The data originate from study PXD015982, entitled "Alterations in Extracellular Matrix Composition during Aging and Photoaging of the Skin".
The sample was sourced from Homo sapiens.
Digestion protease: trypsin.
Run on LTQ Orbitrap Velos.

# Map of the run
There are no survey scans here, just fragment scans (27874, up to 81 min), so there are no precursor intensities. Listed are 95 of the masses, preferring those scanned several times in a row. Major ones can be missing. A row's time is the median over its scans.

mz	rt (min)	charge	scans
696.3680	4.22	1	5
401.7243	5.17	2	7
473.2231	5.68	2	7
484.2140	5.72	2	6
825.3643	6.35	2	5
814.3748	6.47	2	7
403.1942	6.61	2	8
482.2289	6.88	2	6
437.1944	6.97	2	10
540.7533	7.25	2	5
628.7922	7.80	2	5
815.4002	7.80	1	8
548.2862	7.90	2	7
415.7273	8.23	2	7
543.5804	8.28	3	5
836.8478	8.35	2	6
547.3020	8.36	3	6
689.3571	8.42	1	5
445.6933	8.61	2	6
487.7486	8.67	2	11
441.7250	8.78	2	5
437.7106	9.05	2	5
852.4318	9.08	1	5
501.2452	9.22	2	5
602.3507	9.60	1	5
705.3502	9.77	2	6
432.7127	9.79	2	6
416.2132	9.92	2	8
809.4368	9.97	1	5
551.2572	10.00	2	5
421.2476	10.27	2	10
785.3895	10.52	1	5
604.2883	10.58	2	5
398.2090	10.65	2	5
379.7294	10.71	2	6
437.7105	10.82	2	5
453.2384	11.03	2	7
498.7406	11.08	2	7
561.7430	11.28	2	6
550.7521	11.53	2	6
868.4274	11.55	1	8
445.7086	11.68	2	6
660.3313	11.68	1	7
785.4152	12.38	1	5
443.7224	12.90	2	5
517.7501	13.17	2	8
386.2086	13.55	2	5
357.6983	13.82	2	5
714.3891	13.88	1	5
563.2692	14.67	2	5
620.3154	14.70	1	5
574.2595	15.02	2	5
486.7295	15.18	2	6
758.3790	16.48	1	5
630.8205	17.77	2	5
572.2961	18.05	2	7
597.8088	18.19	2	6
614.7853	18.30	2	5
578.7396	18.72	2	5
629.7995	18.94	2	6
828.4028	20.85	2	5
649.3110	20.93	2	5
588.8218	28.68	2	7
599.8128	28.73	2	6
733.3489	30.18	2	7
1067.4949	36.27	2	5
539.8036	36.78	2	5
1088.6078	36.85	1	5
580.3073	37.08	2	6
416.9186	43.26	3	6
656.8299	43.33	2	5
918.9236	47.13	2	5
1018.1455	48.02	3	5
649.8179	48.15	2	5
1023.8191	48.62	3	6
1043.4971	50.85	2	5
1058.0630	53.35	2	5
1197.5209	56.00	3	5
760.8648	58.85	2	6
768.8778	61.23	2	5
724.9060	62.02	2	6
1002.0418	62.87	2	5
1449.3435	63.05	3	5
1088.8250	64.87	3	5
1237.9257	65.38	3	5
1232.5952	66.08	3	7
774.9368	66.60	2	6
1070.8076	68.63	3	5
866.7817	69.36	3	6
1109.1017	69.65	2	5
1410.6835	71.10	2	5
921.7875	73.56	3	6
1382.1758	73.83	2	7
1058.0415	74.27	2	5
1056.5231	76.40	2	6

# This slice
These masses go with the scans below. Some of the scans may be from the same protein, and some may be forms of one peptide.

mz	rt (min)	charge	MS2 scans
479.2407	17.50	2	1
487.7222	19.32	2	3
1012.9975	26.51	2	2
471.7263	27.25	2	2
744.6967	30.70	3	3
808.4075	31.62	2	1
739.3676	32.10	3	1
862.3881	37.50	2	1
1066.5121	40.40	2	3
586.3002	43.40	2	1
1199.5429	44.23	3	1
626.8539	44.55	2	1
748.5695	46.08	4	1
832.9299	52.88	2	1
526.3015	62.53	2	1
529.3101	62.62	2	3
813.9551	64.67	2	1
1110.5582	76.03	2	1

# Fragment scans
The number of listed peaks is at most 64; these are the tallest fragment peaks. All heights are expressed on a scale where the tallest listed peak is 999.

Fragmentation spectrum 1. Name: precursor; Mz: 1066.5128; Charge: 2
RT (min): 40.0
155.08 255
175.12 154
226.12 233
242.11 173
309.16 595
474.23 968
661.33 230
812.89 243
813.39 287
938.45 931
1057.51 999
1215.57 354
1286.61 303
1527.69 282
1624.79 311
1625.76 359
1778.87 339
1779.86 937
Peak annotations: 175.12 -> y1 +R; 474.23 -> y4 +P[Oxidation]GE; 1057.51 -> y10; 1215.57 -> y12 +GT; 1286.61 -> y13 +A; 1624.79 -> y17; 812.89 -> y17^2+; 1778.87 -> y19 +PG; 938.45 -> y20^2+ +P; 155.08 -> internal GP; 226.12 -> internal AGP; 309.16 -> internal GPPG; 813.39 -> y17^2+ 13C
Putative peptide: GAAGPPGPP[Oxidation]GAAGTPGLQGMP[Oxidation]GER
Confidence: very weak
From: Collagen alpha-1(III) chain (COL3A1, P02461), if the peptide is right

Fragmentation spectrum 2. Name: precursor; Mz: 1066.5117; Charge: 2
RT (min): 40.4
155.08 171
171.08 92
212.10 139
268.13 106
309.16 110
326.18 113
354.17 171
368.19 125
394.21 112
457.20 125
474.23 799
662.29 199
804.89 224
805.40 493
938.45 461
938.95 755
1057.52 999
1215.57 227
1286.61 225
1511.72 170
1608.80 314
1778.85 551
Peak annotations: 474.23 -> y4; 662.29 -> y6 +GM; 1057.52 -> y10; 1215.57 -> y12 +GT; 1286.61 -> y13 +A; 1511.72 -> y16 +PGA; 1608.80 -> y17 +P; 804.89 -> y17^2+; 1778.85 -> y19 +P[Oxidation]G; 938.45 -> y20^2+ +P; 354.17 -> b5; 457.20 -> y4-17; 326.18 -> a5; 155.08 -> internal GP; 171.08 -> internal P[Oxidation]G; 268.13 -> internal GPP[Oxidation]; 309.16 -> internal GPPG; 394.21 -> internal PPGAA; 938.95 -> y20^2+ 13C
Putative peptide: GAAGPP[Oxidation]GPPGAAGTPGLQGMP[Oxidation]GER
Confidence: weak
From: Collagen alpha-1(III) chain (COL3A1, P02461), if the peptide is right

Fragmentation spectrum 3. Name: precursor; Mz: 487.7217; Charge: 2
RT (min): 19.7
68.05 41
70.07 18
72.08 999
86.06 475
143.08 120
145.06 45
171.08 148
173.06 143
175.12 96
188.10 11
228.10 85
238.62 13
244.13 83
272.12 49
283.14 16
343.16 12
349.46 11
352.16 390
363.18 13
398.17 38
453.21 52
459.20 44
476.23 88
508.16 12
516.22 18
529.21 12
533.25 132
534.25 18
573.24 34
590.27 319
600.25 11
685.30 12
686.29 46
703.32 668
Peak annotations: 175.12 -> y1 +R; 363.18 -> y3 +GM; 476.23 -> y4 +P[Oxidation]; 533.25 -> y5 +G; 590.27 -> y6 +G; 703.32 -> y7 +P[Oxidation]; 352.16 -> y7^2+; 173.06 -> b2 +DG; 272.12 -> b3 +V; 459.20 -> y4-17; 516.22 -> y5-17; 573.24 -> y6-17; 686.29 -> y7-17; 145.06 -> a2; 244.13 -> a3; 143.08 -> internal P[Oxidation]G-28; 171.08 -> internal P[Oxidation]G; 228.10 -> internal P[Oxidation]GG; 398.17 -> internal P[Oxidation]GGP[Oxidation]G; 529.21 -> internal P[Oxidation]GGP[Oxidation]GM; 70.07 -> immonium P; 72.08 -> immonium V
Putative peptide: DGVP[Oxidation]GGP[Oxidation]GMR
Confidence: strong
From: Collagen alpha-1(III) chain (COL3A1, P02461)

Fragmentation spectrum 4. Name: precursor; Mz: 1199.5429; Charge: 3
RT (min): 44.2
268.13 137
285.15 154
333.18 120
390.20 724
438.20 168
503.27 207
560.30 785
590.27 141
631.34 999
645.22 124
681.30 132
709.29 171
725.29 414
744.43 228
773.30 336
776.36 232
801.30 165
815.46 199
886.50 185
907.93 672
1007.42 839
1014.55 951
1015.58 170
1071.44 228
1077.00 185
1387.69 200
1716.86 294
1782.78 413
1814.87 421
Peak annotations: 333.18 -> y3 +GEK; 390.20 -> y4 +G; 503.27 -> y5 +I; 560.30 -> y6 +G; 631.34 -> y7 +A; 744.43 -> y8 +I; 815.46 -> y9 +A; 886.50 -> y10 +A; 1014.55 -> y12 +GA; 1387.69 -> y16; 1814.87 -> y20; 907.93 -> y20^2+; 1077.00 -> y24^2+; 725.29 -> b8; 1007.42 -> b11 +PGQ; 1782.78 -> b20; 268.13 -> internal P[Oxidation]GP; 285.15 -> internal GVGA; 438.20 -> internal P[Oxidation]GPP[Oxidation]G; 590.27 -> internal P[Oxidation]GHPGQ; 645.22 -> internal P[Oxidation]GPC[Carbamidomethyl]C[Carbamidomethyl]G
Putative peptide: GSEGSP[Oxidation]GHPGQP[Oxidation]GPP[Oxidation]GP[Oxidation]PGAP[Oxidation]GPC[Carbamidomethyl]C[Carbamidomethyl]GGVGAAAIAGIGGEK
Confidence: very weak
Next best: GSEGSP[Oxidation]GHPGQP[Oxidation]GP[Oxidation]PGPP[Oxidation]GAP[Oxidation]GPC[Carbamidomethyl]C[Carbamidomethyl]GGVGAAAIAGIGGEK (very weak)
The site of the modification is ambiguous.
From: Collagen alpha-1(III) chain (COL3A1, P02461), if the peptide is right

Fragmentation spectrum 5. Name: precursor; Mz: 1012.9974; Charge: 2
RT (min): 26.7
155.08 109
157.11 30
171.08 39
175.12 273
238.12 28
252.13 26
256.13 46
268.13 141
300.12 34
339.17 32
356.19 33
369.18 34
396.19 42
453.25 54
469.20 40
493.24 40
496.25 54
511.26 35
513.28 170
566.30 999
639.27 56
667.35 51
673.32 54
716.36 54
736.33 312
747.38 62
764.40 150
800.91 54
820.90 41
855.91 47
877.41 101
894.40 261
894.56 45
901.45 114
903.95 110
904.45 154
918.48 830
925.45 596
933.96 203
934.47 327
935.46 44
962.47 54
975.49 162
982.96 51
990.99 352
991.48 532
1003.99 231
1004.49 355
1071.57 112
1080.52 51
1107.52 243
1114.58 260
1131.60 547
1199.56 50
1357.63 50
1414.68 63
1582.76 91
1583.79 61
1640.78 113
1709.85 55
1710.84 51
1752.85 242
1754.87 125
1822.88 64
Peak annotations: 175.12 -> y1 +R; 513.28 -> y5; 667.35 -> y7 +PG; 764.40 -> y8 +P; 918.48 -> y10 +PG; 1131.60 -> y12 +GR; 566.30 -> y12^2+; 155.08 -> b2 +PG; 252.13 -> b3 +P; 493.24 -> b6 +PGS; 894.40 -> b10; 1107.52 -> b12 +GR; 877.41 -> b20^2+; 157.11 -> y1-18; 496.25 -> y5-17; 747.38 -> y8-17; 901.45 -> y10-17; 1114.58 -> y12-17; 1003.99 -> precursor-18^2+; 1004.49 -> precursor-17^2+; 339.17 -> internal PPGS; 396.19 -> internal PGPSG
Putative peptide: PGPPGSQGESGRPGPPGPSGPR
Confidence: strong
From: Collagen alpha-1(III) chain (COL3A1, P02461)

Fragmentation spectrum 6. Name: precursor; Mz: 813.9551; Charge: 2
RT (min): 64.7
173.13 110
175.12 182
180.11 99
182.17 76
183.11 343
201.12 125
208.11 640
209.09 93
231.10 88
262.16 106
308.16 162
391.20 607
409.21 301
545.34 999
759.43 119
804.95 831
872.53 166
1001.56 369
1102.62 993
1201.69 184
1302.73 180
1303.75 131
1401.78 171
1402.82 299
Peak annotations: 175.12 -> y1 +R; 545.34 -> y5; 759.43 -> y7 +VD; 872.53 -> y8 +L; 1001.56 -> y9 +E; 1102.62 -> y10 +T; 1201.69 -> y11 +V; 1302.73 -> y12 +T; 1401.78 -> y13 +V; 208.11 -> b2-18; 209.09 -> b2-17; 308.16 -> b3-17; 409.21 -> b4-17; 804.95 -> precursor-18^2+; 173.13 -> internal VT-28; 183.11 -> internal VT-18; 201.12 -> internal VT; 231.10 -> internal TE
Putative peptide: QPVTVTELVDSGILR
Confidence: very strong
From: Desmoplakin (DSP, P15924)

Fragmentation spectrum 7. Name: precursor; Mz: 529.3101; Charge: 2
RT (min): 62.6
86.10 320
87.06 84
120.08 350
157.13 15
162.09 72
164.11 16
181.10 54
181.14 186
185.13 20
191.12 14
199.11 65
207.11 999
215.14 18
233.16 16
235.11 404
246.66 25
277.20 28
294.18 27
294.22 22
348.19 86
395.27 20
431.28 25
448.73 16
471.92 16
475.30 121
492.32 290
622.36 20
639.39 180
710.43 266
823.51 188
Peak annotations: 181.14 -> y1 +R[Label:13C(6)]; 294.22 -> y2 +L; 395.27 -> y3 +T; 492.32 -> y4 +P; 246.66 -> y4^2+; 639.39 -> y5 +F; 710.43 -> y6 +A; 823.51 -> y7 +L; 235.11 -> b2 +SF; 348.19 -> b3 +L; 164.11 -> y1-17; 277.20 -> y2-17; 475.30 -> y4-17; 622.36 -> y5-17; 207.11 -> a2; 157.13 -> internal LA-28; 181.10 -> internal PT-18; 185.13 -> internal LA; 199.11 -> internal PT; 215.14 -> internal TL; 86.10 -> immonium L/I; 120.08 -> immonium F
Putative peptide: SFLAFPTLR[Label:13C(6)]
Confidence: very strong
From: Agrin (AGRN, O00468)

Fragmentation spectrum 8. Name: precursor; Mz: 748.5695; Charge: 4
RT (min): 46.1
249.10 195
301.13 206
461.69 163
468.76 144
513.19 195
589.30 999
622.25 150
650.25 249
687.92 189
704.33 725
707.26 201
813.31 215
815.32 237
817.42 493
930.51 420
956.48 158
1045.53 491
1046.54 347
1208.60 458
Peak annotations: 589.30 -> y5; 704.33 -> y6 +D; 817.42 -> y7 +L; 930.51 -> y8 +L; 1045.53 -> y9 +D; 1208.60 -> y10 +Y; 513.19 -> b4; 650.25 -> b5 +H; 813.31 -> b6 +Y; 687.92 -> b16^3+; 301.13 -> internal HY
Putative peptide: SC[Carbamidomethyl]HQHYHSMDEFSHYDLLDANTQR
Confidence: strong
From: Protein-lysine 6-oxidase (LOX, P28300)

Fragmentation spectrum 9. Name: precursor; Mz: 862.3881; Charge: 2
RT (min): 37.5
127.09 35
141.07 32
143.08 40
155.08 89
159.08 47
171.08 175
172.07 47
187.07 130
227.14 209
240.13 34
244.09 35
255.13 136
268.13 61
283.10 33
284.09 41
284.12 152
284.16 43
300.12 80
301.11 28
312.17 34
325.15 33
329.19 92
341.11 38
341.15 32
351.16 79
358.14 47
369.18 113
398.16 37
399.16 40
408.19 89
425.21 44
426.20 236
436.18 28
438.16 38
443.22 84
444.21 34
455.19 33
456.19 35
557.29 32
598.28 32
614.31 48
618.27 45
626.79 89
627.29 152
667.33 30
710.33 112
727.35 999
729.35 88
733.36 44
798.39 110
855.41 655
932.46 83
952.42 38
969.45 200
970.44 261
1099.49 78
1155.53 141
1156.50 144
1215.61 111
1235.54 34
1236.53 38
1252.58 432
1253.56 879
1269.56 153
Peak annotations: 329.19 -> y3 +GPR; 557.29 -> y5 +PM; 614.31 -> y6 +G; 727.35 -> y7 +P[Oxidation]; 798.39 -> y8 +A; 855.41 -> y9 +G; 970.44 -> y10 +N[Deamidated]; 1099.49 -> y11 +E; 1156.50 -> y12 +G; 1253.56 -> y13 +P; 627.29 -> y13^2+; 187.07 -> b2 +GE; 301.11 -> b3 +N; 358.14 -> b4 +G; 312.17 -> y3-17; 710.33 -> y7-17; 1235.54 -> y13-18; 1236.53 -> y13-17; 618.27 -> y13-18^2+; 283.10 -> b3-18; 284.09 -> b3-17; 341.11 -> b4-17; 159.08 -> a2; 127.09 -> internal PG-28; 143.08 -> internal P[Oxidation]G-28; 155.08 -> internal PG; 171.08 -> internal P[Oxidation]G; 172.07 -> internal NG; 244.09 -> internal EN; 268.13 -> internal P[Oxidation]GP; 284.12 -> internal PGE
Putative peptide: GENGLPGEN[Deamidated]GAP[Oxidation]GPMGPR
Confidence: very strong
From: Collagen alpha-1(III) chain (COL3A1, P02461)

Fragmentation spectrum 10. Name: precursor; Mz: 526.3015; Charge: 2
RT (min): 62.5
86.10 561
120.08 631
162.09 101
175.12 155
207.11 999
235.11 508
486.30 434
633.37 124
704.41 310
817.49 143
Against scan 7, this peptide measures about 6.02 Da lighter. The peaks in common include that scan's b2. Shifted by that mass: that scan's y1 to 175.12, y4 to 486.30, y5 to 633.37, y6 to 704.41, y7 to 817.49.
Peak annotations: 175.12 -> y1 +R; 486.30 -> y4 +PTL; 633.37 -> y5 +F; 704.41 -> y6 +A; 817.49 -> y7 +L; 235.11 -> b2 +SF; 207.11 -> a2; 86.10 -> immonium L/I; 120.08 -> immonium F
Putative peptide: SFLAFPTLR
Confidence: very strong
From: Agrin (AGRN, O00468)

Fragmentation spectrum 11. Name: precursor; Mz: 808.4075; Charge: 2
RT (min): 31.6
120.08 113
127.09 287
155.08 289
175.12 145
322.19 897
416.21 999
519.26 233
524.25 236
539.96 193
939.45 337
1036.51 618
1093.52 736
Peak annotations: 416.21 -> y4; 939.45 -> y10; 1036.51 -> y11 +P; 1093.52 -> y12 +G; 155.08 -> b2 +GP; 127.09 -> a2; 524.25 -> internal P[Oxidation]GPAGQ
Putative peptide: GPTGPIGPP[Oxidation]GPAGQPGDK
Confidence: very weak
From: Collagen alpha-1(III) chain (COL3A1, P02461), if the peptide is right

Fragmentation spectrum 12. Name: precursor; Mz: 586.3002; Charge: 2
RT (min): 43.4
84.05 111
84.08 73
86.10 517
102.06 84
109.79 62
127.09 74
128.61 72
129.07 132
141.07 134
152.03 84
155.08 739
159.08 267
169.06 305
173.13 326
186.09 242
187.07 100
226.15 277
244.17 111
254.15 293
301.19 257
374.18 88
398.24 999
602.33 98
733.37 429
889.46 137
Peak annotations: 244.17 -> y2 +PK; 301.19 -> y3 +G; 398.24 -> y4 +P; 602.33 -> y6 +GF; 733.37 -> y7 +M; 889.46 -> y9 +GV; 186.09 -> b2 +GQ; 226.15 -> y2-18; 169.06 -> b2-17; 127.09 -> internal PG-28; 155.08 -> internal PG; 254.15 -> internal PGV; 84.05 -> immonium Q-17; 84.08 -> immonium K-17
Putative peptide: GQPGVMGFPGPK
Confidence: very strong
From: Collagen alpha-1(III) chain (COL3A1, P02461) (or a close relative)

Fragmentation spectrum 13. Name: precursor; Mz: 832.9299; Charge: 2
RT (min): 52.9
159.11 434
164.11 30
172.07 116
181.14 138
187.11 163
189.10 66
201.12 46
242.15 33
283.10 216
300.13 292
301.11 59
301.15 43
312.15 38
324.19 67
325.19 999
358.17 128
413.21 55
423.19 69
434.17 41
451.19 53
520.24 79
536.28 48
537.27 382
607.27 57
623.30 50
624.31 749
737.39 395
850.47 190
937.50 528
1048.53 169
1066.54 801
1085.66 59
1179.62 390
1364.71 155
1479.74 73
Peak annotations: 181.14 -> y1 +R[Label:13C(6)]; 325.19 -> y3 +GS; 537.27 -> y5 +PD; 624.31 -> y6 +S; 737.39 -> y7 +I; 850.47 -> y8 +L; 937.50 -> y9 +S; 1066.54 -> y10 +E; 1179.62 -> y11 +I; 1364.71 -> y13 +GQ; 187.11 -> b2 +SV; 301.15 -> b3 +N; 358.17 -> b4 +G; 164.11 -> y1-17; 423.19 -> y4-17; 520.24 -> y5-17; 607.27 -> y6-17; 1048.53 -> y10-18; 159.11 -> a2; 172.07 -> internal NG; 201.12 -> internal SL; 242.15 -> internal QI; 300.13 -> internal NGQ; 413.21 -> internal NGQI
Putative peptide: SVNGQIESLISPDGSR[Label:13C(6)]
Confidence: very strong
From: Collagen alpha-1(III) chain (COL3A1, P02461)

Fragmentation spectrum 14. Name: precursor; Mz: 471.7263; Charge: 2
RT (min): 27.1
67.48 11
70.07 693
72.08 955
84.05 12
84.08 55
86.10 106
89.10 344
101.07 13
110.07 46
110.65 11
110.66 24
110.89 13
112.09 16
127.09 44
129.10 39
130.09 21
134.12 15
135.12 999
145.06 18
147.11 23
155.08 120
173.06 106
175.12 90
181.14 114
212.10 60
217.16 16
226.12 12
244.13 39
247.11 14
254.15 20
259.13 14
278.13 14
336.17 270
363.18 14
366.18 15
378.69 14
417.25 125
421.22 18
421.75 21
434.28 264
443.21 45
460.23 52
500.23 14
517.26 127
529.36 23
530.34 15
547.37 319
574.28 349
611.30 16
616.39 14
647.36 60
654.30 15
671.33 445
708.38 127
Against scan 3, the neutral mass is about 31.99 Da lighter. Shared peaks include that scan's b2, y1 and y3. Moved by the same mass, divided by the ion's charge: scan 3's y7 to 671.33, y7^2+ to 336.17.
Peak annotations: 175.12 -> y1 +R; 363.18 -> y3 +GM; 460.23 -> y4 +P; 517.26 -> y5 +G; 259.13 -> y5^2+; 574.28 -> y6 +G; 671.33 -> y7 +P; 336.17 -> y7^2+; 173.06 -> b2 +DG; 443.21 -> y4-17; 500.23 -> y5-17; 654.30 -> y7-17; 145.06 -> a2; 244.13 -> a3; 127.09 -> internal PG-28; 155.08 -> internal PG; 212.10 -> internal PGG; 254.15 -> internal GVP; 366.18 -> internal PGGPG; 70.07 -> immonium P; 72.08 -> immonium V; 112.09 -> immonium R-17
Putative peptide: DGVPGGPGMR
Confidence: very strong
From: Collagen alpha-1(III) chain (COL3A1, P02461)

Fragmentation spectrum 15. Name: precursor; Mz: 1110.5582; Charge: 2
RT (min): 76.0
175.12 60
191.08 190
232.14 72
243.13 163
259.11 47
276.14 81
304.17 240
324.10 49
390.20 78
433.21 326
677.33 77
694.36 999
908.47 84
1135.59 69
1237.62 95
Peak annotations: 175.12 -> y1 +R; 232.14 -> y2 +G; 694.36 -> y6; 1135.59 -> y11; 191.08 -> b1 +[Carbamyl]-F; 304.17 -> b2 +L; 433.21 -> b3 +E; 677.33 -> y6-17; 243.13 -> internal LE; 276.14 -> internal FQ; 390.20 -> internal LEF
Putative peptide: [Carbamyl]-FLEFQYLTGGLVDPEVHGR
Confidence: weak
From: Desmoplakin (DSP, P15924), if the peptide is right

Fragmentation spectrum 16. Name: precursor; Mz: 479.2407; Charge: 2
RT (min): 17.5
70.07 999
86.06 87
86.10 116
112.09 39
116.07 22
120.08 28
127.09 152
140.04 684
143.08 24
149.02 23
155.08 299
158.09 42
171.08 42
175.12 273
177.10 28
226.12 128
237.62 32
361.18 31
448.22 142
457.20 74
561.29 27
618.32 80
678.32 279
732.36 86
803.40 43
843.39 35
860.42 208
Peak annotations: 175.12 -> y1 +R; 361.18 -> y3 +GE; 448.22 -> y4 +S; 561.29 -> y5 +L; 618.32 -> y6 +G; 732.36 -> y7 +N; 803.40 -> y8 +A; 860.42 -> y9 +G; 155.08 -> b2 +PG; 226.12 -> b3 +A; 158.09 -> y1-17; 843.39 -> y9-17; 127.09 -> a2; 70.07 -> immonium P; 86.10 -> immonium L/I; 112.09 -> immonium R-17
Putative peptide: PGANGLSGER
Confidence: very strong
From: Collagen alpha-1(III) chain (COL3A1, P02461)

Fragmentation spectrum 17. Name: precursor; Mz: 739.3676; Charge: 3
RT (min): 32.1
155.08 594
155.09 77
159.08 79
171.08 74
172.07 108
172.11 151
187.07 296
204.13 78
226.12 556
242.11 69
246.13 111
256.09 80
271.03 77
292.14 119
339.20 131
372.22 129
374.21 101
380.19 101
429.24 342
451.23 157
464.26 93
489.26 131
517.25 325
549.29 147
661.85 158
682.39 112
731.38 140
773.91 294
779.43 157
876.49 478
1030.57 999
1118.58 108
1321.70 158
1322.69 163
Peak annotations: 204.13 -> y2 +GK; 372.22 -> y4 +PA; 429.24 -> y5 +G; 682.39 -> y8 +GPV; 779.43 -> y9 +P; 876.49 -> y10 +P; 1030.57 -> y12 +PG; 1321.70 -> y15 +PGH; 773.91 -> y18^2+ +PGA; 187.07 -> b2 +GE; 159.08 -> a2; 155.08 -> internal PG; 172.07 -> internal NG; 226.12 -> internal PGA; 242.11 -> internal GSP; 292.14 -> internal PGH; 380.19 -> internal PGAPG; 451.23 -> internal PGAPGA; 517.25 -> internal PGAPGH; 1322.69 -> y15 13C
Putative peptide: GENGSPGAPGAPGHPGPPGPVGPAGK
Confidence: strong
From: Collagen alpha-1(III) chain (COL3A1, P02461)

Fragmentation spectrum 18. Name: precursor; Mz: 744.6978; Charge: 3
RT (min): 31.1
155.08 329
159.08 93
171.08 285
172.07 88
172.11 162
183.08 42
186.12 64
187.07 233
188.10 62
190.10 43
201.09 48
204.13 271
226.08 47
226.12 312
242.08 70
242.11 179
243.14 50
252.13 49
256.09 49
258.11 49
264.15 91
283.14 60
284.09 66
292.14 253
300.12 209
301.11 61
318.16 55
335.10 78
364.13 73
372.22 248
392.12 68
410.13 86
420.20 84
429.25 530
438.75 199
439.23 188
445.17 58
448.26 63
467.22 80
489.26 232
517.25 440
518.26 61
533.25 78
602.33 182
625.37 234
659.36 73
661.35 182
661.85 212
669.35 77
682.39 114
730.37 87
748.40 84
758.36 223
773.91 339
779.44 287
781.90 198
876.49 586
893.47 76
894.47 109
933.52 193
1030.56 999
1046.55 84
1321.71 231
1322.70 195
Peak annotations: 204.13 -> y2 +GK; 372.22 -> y4 +PA; 429.25 -> y5 +G; 625.37 -> y7 +PV; 682.39 -> y8 +G; 779.44 -> y9 +P; 876.49 -> y10 +P; 438.75 -> y10^2+; 933.52 -> y11 +G; 1030.56 -> y12 +P; 1321.71 -> y15 +PGH; 661.35 -> y15^2+; 773.91 -> y18^2+ +PGA; 894.47 -> y21^2+ +P[Oxidation]GA; 187.07 -> b2 +GE; 301.11 -> b3 +N; 445.17 -> b5 +GS; 186.12 -> y2-18; 284.09 -> b3-17; 159.08 -> a2; 155.08 -> internal PG; 171.08 -> internal P[Oxidation]G; 172.07 -> internal NG; 183.08 -> internal SP[Oxidation]-18; 201.09 -> internal SP[Oxidation]; 226.12 -> internal GAP; 242.11 -> internal P[Oxidation]GA; 252.13 -> internal PGP; 258.11 -> internal GSP[Oxidation]; 283.14 -> internal GAPG; 292.14 -> internal PGH; 467.22 -> internal P[Oxidation]GAPGA; 517.25 -> internal PGAPGH; 661.85 -> y15^2+ 13C
Putative peptide: GENGSP[Oxidation]GAPGAPGHPGPPGPVGPAGK
Confidence: very weak
Next best: GENGSPGAP[Oxidation]GAPGHPGPPGPVGPAGK (very weak)
The site of the modification is ambiguous.
From: Collagen alpha-1(III) chain (COL3A1, P02461), if the peptide is right

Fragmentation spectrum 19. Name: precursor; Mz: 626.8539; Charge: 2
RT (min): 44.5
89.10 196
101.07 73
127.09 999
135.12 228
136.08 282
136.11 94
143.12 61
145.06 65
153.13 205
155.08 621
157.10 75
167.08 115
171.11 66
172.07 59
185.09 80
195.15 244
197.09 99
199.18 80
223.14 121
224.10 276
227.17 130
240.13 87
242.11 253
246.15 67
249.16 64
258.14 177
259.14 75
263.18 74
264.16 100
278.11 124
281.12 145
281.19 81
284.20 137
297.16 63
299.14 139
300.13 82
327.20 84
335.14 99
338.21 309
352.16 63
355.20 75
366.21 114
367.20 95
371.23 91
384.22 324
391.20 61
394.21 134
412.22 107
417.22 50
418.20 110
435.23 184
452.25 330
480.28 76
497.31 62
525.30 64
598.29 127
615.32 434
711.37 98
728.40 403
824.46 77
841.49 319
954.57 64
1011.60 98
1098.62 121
Peak annotations: 153.13 -> y1 +K[Label:13C(6)]; 281.19 -> y2 +Q; 338.21 -> y3 +G; 452.25 -> y4 +N; 615.32 -> y5 +Y; 728.40 -> y6 +L; 841.49 -> y7 +L; 954.57 -> y8 +L; 1011.60 -> y9 +G; 1098.62 -> y10 +S; 155.08 -> b2 +GP; 242.11 -> b3 +S; 299.14 -> b4 +G; 412.22 -> b5 +L; 525.30 -> b6 +L; 135.12 -> y1-18; 136.11 -> y1-17; 263.18 -> y2-18; 264.16 -> y2-17; 435.23 -> y4-17; 598.29 -> y5-17; 711.37 -> y6-17; 824.46 -> y7-17; 224.10 -> b3-18; 281.12 -> b4-18; 394.21 -> b5-18; 127.09 -> a2; 384.22 -> a5; 497.31 -> a6; 143.12 -> internal GL-28; 145.06 -> internal SG; 157.10 -> internal PS-28; 167.08 -> internal PS-18; 171.11 -> internal GL; 172.07 -> internal NG; 185.09 -> internal PS; 199.18 -> internal LL-28; 227.17 -> internal LL; 240.13 -> internal SGL-18; 258.14 -> internal SGL; 278.11 -> internal YN; 284.20 -> internal GLL; 300.13 -> internal NGQ; 335.14 -> internal YNG; 355.20 -> internal PSGL; 371.23 -> internal SGLL; 391.20 -> internal LYN; 101.07 -> immonium Q; 136.08 -> immonium Y
Putative peptide: GPSGLLLYNGQK[Label:13C(6)]
Confidence: very strong
From: Agrin (AGRN, O00468)

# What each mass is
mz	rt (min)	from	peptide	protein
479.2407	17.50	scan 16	PGANGLSGER	COL3A1
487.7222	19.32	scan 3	DGVP[Oxidation]GGP[Oxidation]GMR	COL3A1
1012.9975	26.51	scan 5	PGPPGSQGESGRPGPPGPSGPR	COL3A1
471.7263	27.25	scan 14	DGVPGGPGMR	COL3A1
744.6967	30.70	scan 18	GENGSP[Oxidation]GAPGAPGHPGPPGPVGPAGK (only a guess)	COL3A1, if the peptide is right
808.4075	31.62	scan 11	GPTGPIGPP[Oxidation]GPAGQPGDK (only a guess)	COL3A1, if the peptide is right
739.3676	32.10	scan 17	GENGSPGAPGAPGHPGPPGPVGPAGK	COL3A1
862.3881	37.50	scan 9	GENGLPGEN[Deamidated]GAP[Oxidation]GPMGPR	COL3A1
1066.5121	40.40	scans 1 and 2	GAAGPP[Oxidation]GPPGAAGTPGLQGMP[Oxidation]GER (only a guess)	COL3A1, if the peptide is right
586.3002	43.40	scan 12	GQPGVMGFPGPK	COL3A1 (or a close relative)
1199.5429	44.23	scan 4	GSEGSP[Oxidation]GHPGQP[Oxidation]GPP[Oxidation]GP[Oxidation]PGAP[Oxidation]GPC[Carbamidomethyl]C[Carbamidomethyl]GGVGAAAIAGIGGEK (only a guess)	COL3A1, if the peptide is right
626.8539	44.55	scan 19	GPSGLLLYNGQK[Label:13C(6)]	AGRN
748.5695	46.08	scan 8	SC[Carbamidomethyl]HQHYHSMDEFSHYDLLDANTQR	LOX
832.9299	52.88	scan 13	SVNGQIESLISPDGSR[Label:13C(6)]	COL3A1
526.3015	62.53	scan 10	SFLAFPTLR	AGRN
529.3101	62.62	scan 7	SFLAFPTLR[Label:13C(6)]	AGRN
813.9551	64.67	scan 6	QPVTVTELVDSGILR	DSP
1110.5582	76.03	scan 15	[Carbamyl]-FLEFQYLTGGLVDPEVHGR (only a guess)	DSP, if the peptide is right

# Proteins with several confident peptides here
- Scans 3, 5, 9, 12, 13, 14, 16 and 17: 7 peptides of Collagen alpha-1(III) chain (COL3A1, P02461). These scans cover residues 285-302, 527-536, 551-584, 983-992, 1035-1060 and 1240-1255 of its 1466 residues. 1 of the peptides could also come from a close relative. Scans 1, 2, 4, 11 and 18 may belong here too.
- Scans 7, 10 and 19: 2 peptides of Agrin (AGRN, O00468). These scans cover residues 1381-1389 and 1672-1683 of its 2068 residues.